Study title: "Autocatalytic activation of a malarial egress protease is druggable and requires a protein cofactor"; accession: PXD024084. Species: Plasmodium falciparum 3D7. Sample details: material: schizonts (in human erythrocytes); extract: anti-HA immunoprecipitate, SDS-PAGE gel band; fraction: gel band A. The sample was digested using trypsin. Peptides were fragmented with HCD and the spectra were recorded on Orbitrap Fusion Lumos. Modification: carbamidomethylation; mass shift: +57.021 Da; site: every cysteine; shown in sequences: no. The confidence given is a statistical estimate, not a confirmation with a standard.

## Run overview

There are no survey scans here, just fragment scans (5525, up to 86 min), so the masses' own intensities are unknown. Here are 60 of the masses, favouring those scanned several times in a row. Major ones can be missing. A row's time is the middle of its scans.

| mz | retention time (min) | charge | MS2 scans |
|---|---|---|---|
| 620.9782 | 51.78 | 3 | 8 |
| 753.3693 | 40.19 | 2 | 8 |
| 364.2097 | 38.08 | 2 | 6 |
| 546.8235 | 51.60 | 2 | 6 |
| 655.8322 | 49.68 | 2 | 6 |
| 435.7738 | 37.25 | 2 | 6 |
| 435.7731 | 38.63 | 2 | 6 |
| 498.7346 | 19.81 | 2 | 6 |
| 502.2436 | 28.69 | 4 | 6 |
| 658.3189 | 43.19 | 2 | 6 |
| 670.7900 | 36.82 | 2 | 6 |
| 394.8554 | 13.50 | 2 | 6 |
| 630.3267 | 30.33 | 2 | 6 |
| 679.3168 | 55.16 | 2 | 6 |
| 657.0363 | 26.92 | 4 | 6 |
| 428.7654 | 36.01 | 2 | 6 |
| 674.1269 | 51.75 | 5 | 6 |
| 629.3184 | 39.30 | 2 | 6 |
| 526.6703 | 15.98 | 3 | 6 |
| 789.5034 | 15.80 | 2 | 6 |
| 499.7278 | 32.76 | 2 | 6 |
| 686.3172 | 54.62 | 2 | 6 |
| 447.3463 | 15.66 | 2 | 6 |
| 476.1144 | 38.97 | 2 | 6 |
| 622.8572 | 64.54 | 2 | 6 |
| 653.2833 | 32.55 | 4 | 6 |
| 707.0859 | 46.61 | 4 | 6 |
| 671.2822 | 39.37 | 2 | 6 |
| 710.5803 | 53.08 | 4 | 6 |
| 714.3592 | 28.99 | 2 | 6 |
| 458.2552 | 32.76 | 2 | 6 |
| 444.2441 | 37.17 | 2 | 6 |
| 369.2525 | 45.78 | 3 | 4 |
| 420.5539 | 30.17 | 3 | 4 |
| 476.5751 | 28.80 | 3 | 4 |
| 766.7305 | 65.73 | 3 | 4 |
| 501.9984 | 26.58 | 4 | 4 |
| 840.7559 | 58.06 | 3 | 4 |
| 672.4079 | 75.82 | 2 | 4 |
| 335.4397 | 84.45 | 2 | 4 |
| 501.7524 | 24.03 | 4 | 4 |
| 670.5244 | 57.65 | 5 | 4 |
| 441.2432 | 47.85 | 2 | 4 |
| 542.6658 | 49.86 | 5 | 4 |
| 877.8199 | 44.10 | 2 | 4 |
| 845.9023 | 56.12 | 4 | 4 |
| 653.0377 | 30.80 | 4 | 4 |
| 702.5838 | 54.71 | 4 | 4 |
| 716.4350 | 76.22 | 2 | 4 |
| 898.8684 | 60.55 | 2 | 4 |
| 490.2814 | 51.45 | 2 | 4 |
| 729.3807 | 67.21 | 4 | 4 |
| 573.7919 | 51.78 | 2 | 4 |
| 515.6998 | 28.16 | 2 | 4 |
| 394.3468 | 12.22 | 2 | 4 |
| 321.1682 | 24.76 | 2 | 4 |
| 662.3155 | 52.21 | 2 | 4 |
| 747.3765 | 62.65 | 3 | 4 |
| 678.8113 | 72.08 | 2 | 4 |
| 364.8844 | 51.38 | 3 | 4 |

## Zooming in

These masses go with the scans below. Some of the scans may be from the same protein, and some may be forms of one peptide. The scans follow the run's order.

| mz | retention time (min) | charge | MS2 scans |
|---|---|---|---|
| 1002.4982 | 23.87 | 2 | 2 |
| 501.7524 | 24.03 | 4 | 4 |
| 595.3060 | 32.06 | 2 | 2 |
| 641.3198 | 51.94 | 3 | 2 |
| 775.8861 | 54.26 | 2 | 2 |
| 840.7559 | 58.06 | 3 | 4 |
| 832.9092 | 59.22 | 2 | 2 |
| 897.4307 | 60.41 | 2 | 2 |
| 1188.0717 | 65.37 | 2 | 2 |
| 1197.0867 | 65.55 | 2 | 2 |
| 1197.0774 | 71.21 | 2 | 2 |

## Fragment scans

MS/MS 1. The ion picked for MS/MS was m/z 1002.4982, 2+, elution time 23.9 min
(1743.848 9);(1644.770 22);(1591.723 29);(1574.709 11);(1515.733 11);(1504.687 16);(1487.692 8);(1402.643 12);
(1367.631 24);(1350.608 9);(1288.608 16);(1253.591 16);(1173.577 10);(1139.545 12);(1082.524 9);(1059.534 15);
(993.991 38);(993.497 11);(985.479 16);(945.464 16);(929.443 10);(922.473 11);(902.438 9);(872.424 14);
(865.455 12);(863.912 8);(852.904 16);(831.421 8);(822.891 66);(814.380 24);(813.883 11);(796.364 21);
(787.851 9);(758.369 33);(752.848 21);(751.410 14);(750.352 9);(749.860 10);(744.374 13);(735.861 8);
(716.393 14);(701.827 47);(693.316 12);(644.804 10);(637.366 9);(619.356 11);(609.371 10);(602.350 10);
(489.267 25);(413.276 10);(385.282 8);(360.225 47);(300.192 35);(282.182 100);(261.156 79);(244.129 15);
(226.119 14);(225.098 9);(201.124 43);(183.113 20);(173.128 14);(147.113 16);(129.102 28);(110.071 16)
Best match: unknown

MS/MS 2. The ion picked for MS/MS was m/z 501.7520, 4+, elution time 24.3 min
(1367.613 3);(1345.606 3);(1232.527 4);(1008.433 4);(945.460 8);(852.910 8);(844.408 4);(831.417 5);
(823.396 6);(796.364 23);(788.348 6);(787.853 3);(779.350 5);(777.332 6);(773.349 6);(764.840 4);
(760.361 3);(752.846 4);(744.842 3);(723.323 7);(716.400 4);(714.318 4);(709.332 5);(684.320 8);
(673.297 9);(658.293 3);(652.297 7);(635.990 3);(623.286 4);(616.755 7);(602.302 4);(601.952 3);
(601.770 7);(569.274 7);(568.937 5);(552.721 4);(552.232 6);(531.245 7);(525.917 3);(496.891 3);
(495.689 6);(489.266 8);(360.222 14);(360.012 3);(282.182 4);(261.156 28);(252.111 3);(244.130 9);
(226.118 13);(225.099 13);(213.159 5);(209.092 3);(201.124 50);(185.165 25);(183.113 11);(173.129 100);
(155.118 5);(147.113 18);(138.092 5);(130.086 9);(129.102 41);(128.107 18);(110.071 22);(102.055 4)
Best match: unknown

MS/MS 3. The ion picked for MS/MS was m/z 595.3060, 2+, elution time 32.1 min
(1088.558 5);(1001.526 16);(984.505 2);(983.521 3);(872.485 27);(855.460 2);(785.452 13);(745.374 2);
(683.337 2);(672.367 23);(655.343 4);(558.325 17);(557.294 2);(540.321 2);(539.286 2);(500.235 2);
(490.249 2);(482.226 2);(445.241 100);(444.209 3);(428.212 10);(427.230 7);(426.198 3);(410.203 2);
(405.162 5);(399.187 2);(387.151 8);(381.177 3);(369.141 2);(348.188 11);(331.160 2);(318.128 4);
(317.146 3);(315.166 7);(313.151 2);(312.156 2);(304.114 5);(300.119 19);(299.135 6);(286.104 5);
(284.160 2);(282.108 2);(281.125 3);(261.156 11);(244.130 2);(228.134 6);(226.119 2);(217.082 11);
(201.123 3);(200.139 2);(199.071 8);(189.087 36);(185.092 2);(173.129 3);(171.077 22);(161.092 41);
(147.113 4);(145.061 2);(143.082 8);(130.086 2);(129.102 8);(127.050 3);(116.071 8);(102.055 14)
Best match: TSESLNLPSNK (confident)
From: Serine-repeat antigen protein 6 (SERA6, Q9TY96)
What each peak is: E immonium at 102.06, y1-H2O at 129.10, y1-NH3 at 130.09, y1 at 147.11, a2 at 161.09, b2-H2O at 171.08, int. SL-CO at 173.13, int. PS at 185.09, b2 at 189.09, int. SE-H2O at 199.07, int. LN-CO at 200.14, int. SL at 201.12, int. SE at 217.08, int. LN at 228.13, y2-NH3 at 244.13, y2 at 261.16, int. PSN-H2O at 281.13, int. SES-H2O at 286.10, int. PSN at 299.14, b3-H2O at 300.12, int. SES at 304.11, int. SLN at 315.17, b3 at 318.13, y3-NH3 at 331.16, y3 at 348.19, b4-H2O at 387.15, b4 at 405.16, y4-H2O at 427.23, y4-NH3 at 428.21, int. ESLN at 444.21, y4 at 445.24, b5-H2O at 500.24, y5 at 558.33, y6-NH3 at 655.34, y6 at 672.37, b7 at 745.37, y7 at 785.45, y8-NH3 at 855.46, y8 at 872.49, y9-H2O at 983.52, y9-NH3 at 984.51, y9 at 1001.53, y10 at 1088.56

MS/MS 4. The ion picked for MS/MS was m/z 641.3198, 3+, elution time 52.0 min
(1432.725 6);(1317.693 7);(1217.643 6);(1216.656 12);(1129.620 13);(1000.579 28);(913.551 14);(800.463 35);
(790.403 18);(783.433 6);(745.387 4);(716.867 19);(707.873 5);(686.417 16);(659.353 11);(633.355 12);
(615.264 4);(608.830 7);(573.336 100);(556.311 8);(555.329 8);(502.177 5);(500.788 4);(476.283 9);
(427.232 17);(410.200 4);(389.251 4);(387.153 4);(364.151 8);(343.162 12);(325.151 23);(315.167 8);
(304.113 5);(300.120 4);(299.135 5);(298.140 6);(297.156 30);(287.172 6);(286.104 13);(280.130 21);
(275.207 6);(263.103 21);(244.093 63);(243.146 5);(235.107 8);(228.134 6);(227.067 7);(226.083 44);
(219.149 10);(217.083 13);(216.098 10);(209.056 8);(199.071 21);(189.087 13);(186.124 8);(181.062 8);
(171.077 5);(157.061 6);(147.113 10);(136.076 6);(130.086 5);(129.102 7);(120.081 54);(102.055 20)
Best match: ENVFDTSESLNLPSNKK (confident)
From: Serine-repeat antigen protein 6 (SERA6, Q9TY96)
What each peak is: a1 at 102.06, F immonium at 120.08, y1-H2O at 129.10, y1-NH3 at 130.09, y1 at 147.11, int. TS-H2O at 171.08, int. TS at 189.09, int. DT-H2O at 199.07, a2 at 216.10, int. DT at 217.08, b2-H2O at 226.08, b2-NH3 at 227.07, int. LN at 228.13, int. FD-CO at 235.11, int. NK at 243.15, b2 at 244.09, int. FD at 263.10, y2 at 275.21, int. DTS-H2O at 286.10, y5^2+ at 287.17, int. PSN at 299.14, int. DTS at 304.11, a3 at 315.17, b3-H2O at 325.15, b3 at 343.16, int. FDT at 364.15, y3 at 389.25, int. PSNK at 427.23, y4 at 476.28, y9^2+ at 500.79, y5-H2O at 555.33, y5-NH3 at 556.31, y5 at 573.34, y11^2+ at 608.83, y12^2+ at 659.35, y6 at 686.42, y13^2+ at 716.87, y7-NH3 at 783.43, y14^2+ at 790.40, y7 at 800.46, y8 at 913.55, y9 at 1000.58, y10 at 1129.62, y11 at 1216.66, y12 at 1317.69, y13 at 1432.73

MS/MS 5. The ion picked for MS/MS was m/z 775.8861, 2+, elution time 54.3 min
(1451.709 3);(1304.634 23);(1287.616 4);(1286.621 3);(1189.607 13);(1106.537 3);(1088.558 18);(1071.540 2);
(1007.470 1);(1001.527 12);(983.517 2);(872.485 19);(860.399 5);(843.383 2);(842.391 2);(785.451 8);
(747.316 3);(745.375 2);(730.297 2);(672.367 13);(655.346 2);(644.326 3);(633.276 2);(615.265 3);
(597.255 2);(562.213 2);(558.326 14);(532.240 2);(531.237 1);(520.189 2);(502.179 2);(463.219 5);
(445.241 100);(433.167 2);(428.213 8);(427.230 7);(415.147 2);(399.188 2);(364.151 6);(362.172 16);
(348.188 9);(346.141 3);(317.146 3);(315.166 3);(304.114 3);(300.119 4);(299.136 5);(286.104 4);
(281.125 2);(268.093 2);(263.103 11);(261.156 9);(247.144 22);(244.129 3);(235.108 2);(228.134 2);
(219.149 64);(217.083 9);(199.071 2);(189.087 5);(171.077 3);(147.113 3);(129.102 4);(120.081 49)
Compared with scan 3, the neutral mass is about 361.16 Da heavier. The peaks in common include that scan's y3, y4, y5, y6, y7, y8, y9 and y10. Shifted by that mass: scan 3's b7 to 1106.54 (b10 here).
Best match: VFDTSESLNLPSNK (confident)
From: Serine-repeat antigen protein 6 (SERA6, Q9TY96)
What each peak is: F immonium at 120.08, y1-H2O at 129.10, y1 at 147.11, int. TS-H2O at 171.08, int. TS at 189.09, int. DT-H2O at 199.07, int. DT at 217.08, a2 at 219.15, int. LN at 228.13, int. FD-CO at 235.11, y2-NH3 at 244.13, b2 at 247.14, y2 at 261.16, int. FD at 263.10, int. PSN-H2O at 281.13, int. DTS-H2O at 286.10, int. PSN at 299.14, int. DTS at 304.11, int. SLN at 315.17, int. FDT-H2O at 346.14, y3 at 348.19, b3 at 362.17, int. FDT at 364.15, y4-H2O at 427.23, y4-NH3 at 428.21, y4 at 445.24, b4 at 463.22, b5-H2O at 532.24, y5 at 558.33, y6-NH3 at 655.35, y6 at 672.37, y7 at 785.45, y8 at 872.49, y9-H2O at 983.52, y9 at 1001.53, y10-NH3 at 1071.54, y10 at 1088.56, b10 at 1106.54, y11 at 1189.61, y12-H2O at 1286.62, y12-NH3 at 1287.62, y12 at 1304.63, y13 at 1451.71

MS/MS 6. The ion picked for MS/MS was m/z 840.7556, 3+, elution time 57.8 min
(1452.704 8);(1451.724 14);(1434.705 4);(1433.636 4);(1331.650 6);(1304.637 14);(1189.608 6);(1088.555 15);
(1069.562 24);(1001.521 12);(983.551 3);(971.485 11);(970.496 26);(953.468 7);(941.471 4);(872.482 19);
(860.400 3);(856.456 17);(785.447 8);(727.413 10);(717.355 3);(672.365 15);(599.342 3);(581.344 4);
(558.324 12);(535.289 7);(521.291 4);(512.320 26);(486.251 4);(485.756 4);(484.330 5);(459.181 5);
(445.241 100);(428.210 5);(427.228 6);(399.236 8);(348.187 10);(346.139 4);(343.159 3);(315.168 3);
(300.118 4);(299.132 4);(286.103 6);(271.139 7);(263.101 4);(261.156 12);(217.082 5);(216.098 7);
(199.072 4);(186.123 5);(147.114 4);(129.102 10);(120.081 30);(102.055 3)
Against scan 5, the neutral mass is about 969.49 Da heavier. Recurring here: scan 5's y6, y7, y8, y9, y10, y11, y12 and y13. Shifted by that mass: scan 5's b3 to 1331.65 (b12 here).
Best match: KNGVISQENVFDTSESLNLPSNK (confident)
From: Serine-repeat antigen protein 6 (SERA6, Q9TY96)
What each peak is: E immonium at 102.06, F immonium at 120.08, y1-H2O at 129.10, y1 at 147.11, int. DT-H2O at 199.07, int. SQ at 216.10, int. DT at 217.08, y2 at 261.16, int. FD at 263.10, int. NGV at 271.14, int. SLN at 315.17, int. ENV at 343.16, y3 at 348.19, b4 at 399.24, y4-H2O at 427.23, y4-NH3 at 428.21, y4 at 445.24, int. SQEN at 459.18, b9^2+ at 485.76, b5 at 512.32, b10^2+ at 535.29, y5 at 558.32, b6-H2O at 581.34, b6 at 599.34, y6 at 672.37, y13-H2O^2+ at 717.36, b7 at 727.41, y7 at 785.45, b8 at 856.46, y8 at 872.48, b9-NH3 at 953.47, b9 at 970.50, y9 at 1001.52, b10 at 1069.56, y10 at 1088.56, y11 at 1189.61, y12 at 1304.64, b12 at 1331.65, y13 at 1451.72

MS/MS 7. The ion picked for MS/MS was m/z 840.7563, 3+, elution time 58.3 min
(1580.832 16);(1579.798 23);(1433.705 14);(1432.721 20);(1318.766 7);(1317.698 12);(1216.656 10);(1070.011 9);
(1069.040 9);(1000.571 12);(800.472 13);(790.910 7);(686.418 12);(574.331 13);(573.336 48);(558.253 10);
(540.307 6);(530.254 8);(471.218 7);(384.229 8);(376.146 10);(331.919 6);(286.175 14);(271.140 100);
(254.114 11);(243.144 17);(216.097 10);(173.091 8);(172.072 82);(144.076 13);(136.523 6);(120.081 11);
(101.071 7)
Against scan 4, the neutral mass is about 598.31 Da heavier. Recurring here: that scan's y5, y6, y7, y9, y11, y12 and y13.
Best match: NGVISQENVFDTSESLNLPSNKK (confident)
From: Serine-repeat antigen protein 6 (SERA6, Q9TY96)
What each peak is: Q immonium at 101.07, F immonium at 120.08, a2 at 144.08, b2 at 172.07, int. SQ at 216.10, a3 at 243.14, b3-NH3 at 254.11, b3 at 271.14, b4 at 384.23, int. QENV at 471.22, y5 at 573.34, y6 at 686.42, y7 at 800.47, y9 at 1000.57, y19^2+ at 1069.04, y11 at 1216.66, y12 at 1317.70, y13 at 1432.72, y14 at 1579.80

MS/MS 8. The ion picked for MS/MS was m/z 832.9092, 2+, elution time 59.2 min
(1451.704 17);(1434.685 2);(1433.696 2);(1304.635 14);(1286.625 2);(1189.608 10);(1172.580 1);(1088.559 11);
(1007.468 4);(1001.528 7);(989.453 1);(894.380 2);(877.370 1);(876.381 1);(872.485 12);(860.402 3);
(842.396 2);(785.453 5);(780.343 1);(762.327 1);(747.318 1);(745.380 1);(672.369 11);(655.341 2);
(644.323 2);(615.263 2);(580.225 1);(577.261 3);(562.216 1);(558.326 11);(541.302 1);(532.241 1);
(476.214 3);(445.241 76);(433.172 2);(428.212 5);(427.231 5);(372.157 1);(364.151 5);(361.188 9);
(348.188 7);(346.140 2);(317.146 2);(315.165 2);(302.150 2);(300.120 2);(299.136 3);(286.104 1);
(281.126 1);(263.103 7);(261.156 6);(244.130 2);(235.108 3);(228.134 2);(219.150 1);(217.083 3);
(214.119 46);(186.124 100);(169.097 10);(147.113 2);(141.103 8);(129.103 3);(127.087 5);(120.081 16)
Against scan 5, the neutral mass is about 114.05 Da heavier. Shared peaks include scan 5's y6, y7, y8, y9, y10, y11, y12 and y13. Shifted by that mass: scan 5's b2 to 361.19 (b3 here), b3 to 476.21 (b4 here), b4 to 577.26 (b5 here).
Best match: NVFDTSESLNLPSNK (confident)
From: Serine-repeat antigen protein 6 (SERA6, Q9TY96)
What each peak is: F immonium at 120.08, y1-H2O at 129.10, y1 at 147.11, a2 at 186.12, b2 at 214.12, int. DT at 217.08, int. LN at 228.13, int. FD-CO at 235.11, y2-NH3 at 244.13, y2 at 261.16, int. FD at 263.10, int. PSN-H2O at 281.13, int. PSN at 299.14, int. SLN at 315.17, int. FDT-H2O at 346.14, y3 at 348.19, b3 at 361.19, int. FDT at 364.15, y4-H2O at 427.23, y4-NH3 at 428.21, y4 at 445.24, b4 at 476.21, y5-NH3 at 541.30, y5 at 558.33, b5 at 577.26, y6-NH3 at 655.34, y6 at 672.37, y7 at 785.45, y8 at 872.49, y9 at 1001.53, y10 at 1088.56, y11-NH3 at 1172.58, y11 at 1189.61, y12-H2O at 1286.63, y12 at 1304.64, y13-H2O at 1433.70, y13-NH3 at 1434.69, y13 at 1451.70

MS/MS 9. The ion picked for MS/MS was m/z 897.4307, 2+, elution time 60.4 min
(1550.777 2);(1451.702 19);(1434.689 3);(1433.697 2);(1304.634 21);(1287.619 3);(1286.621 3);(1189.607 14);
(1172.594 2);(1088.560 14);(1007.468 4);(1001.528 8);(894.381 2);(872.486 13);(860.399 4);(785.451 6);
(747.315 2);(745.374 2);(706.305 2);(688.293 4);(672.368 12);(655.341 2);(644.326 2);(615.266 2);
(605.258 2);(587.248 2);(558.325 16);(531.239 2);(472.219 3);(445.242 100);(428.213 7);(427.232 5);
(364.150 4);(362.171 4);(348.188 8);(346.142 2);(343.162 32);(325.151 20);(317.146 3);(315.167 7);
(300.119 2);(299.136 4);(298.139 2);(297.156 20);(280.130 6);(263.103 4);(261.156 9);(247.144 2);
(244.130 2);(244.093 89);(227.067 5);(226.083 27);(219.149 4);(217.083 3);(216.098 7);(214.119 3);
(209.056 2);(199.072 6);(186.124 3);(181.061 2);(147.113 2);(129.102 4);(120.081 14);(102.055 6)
Relative to scan 4, this peptide measures about 128.09 Da lighter. Recurring here: that scan's b2, b3 and y1. Shifted by that mass: scan 4's y3 to 261.16 (y2 here), y4 to 348.19 (y3 here), y5 to 445.24 (y4 here), y6 to 558.33 (y5 here), y7 to 672.37 (y6 here).
Best match: ENVFDTSESLNLPSNK (confident)
From: Serine-repeat antigen protein 6 (SERA6, Q9TY96)
What each peak is: a1 at 102.06, F immonium at 120.08, y1-H2O at 129.10, y1 at 147.11, int. NV-CO at 186.12, int. DT-H2O at 199.07, int. NV at 214.12, a2 at 216.10, int. DT at 217.08, int. VF-CO at 219.15, b2-H2O at 226.08, b2-NH3 at 227.07, b2 at 244.09, y2-NH3 at 244.13, int. VF at 247.14, y2 at 261.16, int. FD at 263.10, int. PSN at 299.14, a3 at 315.17, b3-H2O at 325.15, b3 at 343.16, int. FDT-H2O at 346.14, y3 at 348.19, int. VFD at 362.17, int. FDT at 364.15, y4-H2O at 427.23, y4-NH3 at 428.21, y4 at 445.24, b4-H2O at 472.22, y5 at 558.33, b5-H2O at 587.25, b5 at 605.26, y6-NH3 at 655.34, y6 at 672.37, b6-H2O at 688.29, b6 at 706.31, y7 at 785.45, y8 at 872.49, y9 at 1001.53, y10 at 1088.56, y11 at 1189.61, y12-H2O at 1286.62, y12-NH3 at 1287.62, y12 at 1304.63, y13-H2O at 1433.70, y13-NH3 at 1434.69, y13 at 1451.70, y14 at 1550.78

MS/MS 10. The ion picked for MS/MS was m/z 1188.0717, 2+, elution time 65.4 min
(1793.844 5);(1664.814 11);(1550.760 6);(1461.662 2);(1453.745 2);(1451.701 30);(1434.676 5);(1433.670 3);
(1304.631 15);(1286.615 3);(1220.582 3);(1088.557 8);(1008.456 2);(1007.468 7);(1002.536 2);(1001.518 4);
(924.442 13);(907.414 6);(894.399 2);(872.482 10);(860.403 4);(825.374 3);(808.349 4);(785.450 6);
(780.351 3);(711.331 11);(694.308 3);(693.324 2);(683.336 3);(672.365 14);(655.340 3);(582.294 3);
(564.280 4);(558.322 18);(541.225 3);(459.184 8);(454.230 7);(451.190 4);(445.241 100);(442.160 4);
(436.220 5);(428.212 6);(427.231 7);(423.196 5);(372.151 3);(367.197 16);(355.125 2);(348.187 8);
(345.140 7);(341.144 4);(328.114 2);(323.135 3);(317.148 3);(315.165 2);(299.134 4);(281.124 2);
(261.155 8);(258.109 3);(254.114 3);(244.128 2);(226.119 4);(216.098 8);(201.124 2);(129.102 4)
Against scan 6, this peptide measures about 145.12 Da lighter. Recurring here: that scan's y5, y6, y7, y8, y9, y10, y12 and y13. Shifted by that mass: scan 6's b4 to 254.11 (b3 here), b5 to 367.20 (b4 here), b6 to 454.23 (b5 here), b8 to 711.33 (b7 here), b9 to 825.37 (b8 here).
Best match: N[-17.0265]GVISQENVFDTSESLNLPSNK (likely)
From: Serine-repeat antigen protein 6 (SERA6, Q9TY96), if the peptide is right
What each peak is: y1-H2O at 129.10, int. IS at 201.12, int. SQ at 216.10, a3 at 226.12, y2-NH3 at 244.13, b3 at 254.11, int. QE at 258.11, y2 at 261.16, int. PSN-H2O at 281.12, int. PSN at 299.13, int. SLN at 315.17, int. SQE at 345.14, y3 at 348.19, b4 at 367.20, int. QEN at 372.15, y4-H2O at 427.23, y4-NH3 at 428.21, b5-H2O at 436.22, y4 at 445.24, b5 at 454.23, int. SQEN at 459.18, y5 at 558.32, b6-H2O at 564.28, y6-NH3 at 655.34, y6 at 672.37, a7 at 683.34, b7-H2O at 693.32, b7-NH3 at 694.31, b7 at 711.33, y7 at 785.45, b8-NH3 at 808.35, b8 at 825.37, y8 at 872.48, b9-NH3 at 907.41, b9 at 924.44, y9 at 1001.52, y10 at 1088.56, y12-H2O at 1286.62, y12 at 1304.63, y13-NH3 at 1434.68, y13 at 1451.70, y14 at 1550.76, y15 at 1664.81, y16 at 1793.84

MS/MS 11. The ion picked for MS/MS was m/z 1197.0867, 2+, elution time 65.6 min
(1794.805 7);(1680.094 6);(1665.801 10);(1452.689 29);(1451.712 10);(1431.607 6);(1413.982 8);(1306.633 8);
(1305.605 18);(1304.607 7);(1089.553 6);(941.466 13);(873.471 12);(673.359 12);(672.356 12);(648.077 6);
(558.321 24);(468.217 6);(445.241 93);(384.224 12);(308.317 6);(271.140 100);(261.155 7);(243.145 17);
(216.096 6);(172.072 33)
Relative to scan 6, the neutral mass is about 127.09 Da lighter. Shared peaks include that scan's y2, y4 and y5.
Best match: NGVISQENVFDTSESLN[+0.9840]LPSNK (probable)
From: Serine-repeat antigen protein 6 (SERA6, Q9TY96)
What each peak is: b2 at 172.07, int. SQ at 216.10, a3 at 243.15, y2 at 261.16, b3 at 271.14, b4 at 384.22, y4 at 445.24, y5 at 558.32, y6 at 673.36, y8 at 873.47, b9 at 941.47, y10 at 1089.55, b12 at 1304.61, y12 at 1305.61, y13 at 1452.69, y15 at 1665.80

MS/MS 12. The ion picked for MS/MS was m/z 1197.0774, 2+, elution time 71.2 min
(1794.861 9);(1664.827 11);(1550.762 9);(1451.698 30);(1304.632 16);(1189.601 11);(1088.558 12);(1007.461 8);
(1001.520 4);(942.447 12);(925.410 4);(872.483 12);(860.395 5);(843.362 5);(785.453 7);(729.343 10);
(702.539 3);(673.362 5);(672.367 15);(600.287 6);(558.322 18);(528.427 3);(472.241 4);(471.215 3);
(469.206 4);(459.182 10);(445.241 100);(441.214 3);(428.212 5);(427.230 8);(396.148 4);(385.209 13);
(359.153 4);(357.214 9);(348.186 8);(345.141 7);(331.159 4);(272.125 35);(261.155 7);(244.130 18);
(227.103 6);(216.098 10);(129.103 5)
The same precursor as scan 11, but 6 min later. A modification may sit on another residue here, which would move the fragments between the two sites. The peaks in common include scan 11's y2, y4 and y5.
Best match: N[+0.9840]GVISQENVFDTSESLNLPSNK (confident)
From: Serine-repeat antigen protein 6 (SERA6, Q9TY96)
What each peak is: y1-H2O at 129.10, int. SQ at 216.10, a3 at 244.13, y2 at 261.16, b3 at 272.13, y3-NH3 at 331.16, int. SQE at 345.14, y3 at 348.19, a4 at 357.21, b4 at 385.21, y4-H2O at 427.23, y4-NH3 at 428.21, y4 at 445.24, int. SQEN at 459.18, b5 at 472.24, y5 at 558.32, b6 at 600.29, y6 at 672.37, b7 at 729.34, y7 at 785.45, y8 at 872.48, b9-NH3 at 925.41, b9 at 942.45, y9 at 1001.52, y10 at 1088.56, y11 at 1189.60, y12 at 1304.63, y13 at 1451.70, y14 at 1550.76, y15 at 1664.83

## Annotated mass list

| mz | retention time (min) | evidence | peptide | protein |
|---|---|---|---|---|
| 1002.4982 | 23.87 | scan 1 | unassigned | - |
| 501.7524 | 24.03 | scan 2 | unassigned | - |
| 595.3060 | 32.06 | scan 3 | TSESLNLPSNK | SERA6 |
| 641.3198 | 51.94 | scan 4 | ENVFDTSESLNLPSNKK | SERA6 |
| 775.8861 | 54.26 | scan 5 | VFDTSESLNLPSNK | SERA6 |
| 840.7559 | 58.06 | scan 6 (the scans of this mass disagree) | KNGVISQENVFDTSESLNLPSNK | SERA6 |
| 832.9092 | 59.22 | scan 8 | NVFDTSESLNLPSNK | SERA6 |
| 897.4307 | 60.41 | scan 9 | ENVFDTSESLNLPSNK | SERA6 |
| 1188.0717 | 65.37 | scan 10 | N[-17.0265]GVISQENVFDTSESLNLPSNK (uncertain) | SERA6, if the peptide is right |
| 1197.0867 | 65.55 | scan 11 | NGVISQENVFDTSESLN[+0.9840]LPSNK | SERA6 |
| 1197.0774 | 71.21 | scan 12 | N[+0.9840]GVISQENVFDTSESLNLPSNK | SERA6 |

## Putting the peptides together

- Scans 3, 4, 5, 6, 7, 8, 9, 11 and 12: 8 peptides of Serine-repeat antigen protein 6 (SERA6, Q9TY96). These scans cover residues 44-67 of its 1031 residues. Scan 10 may belong here too.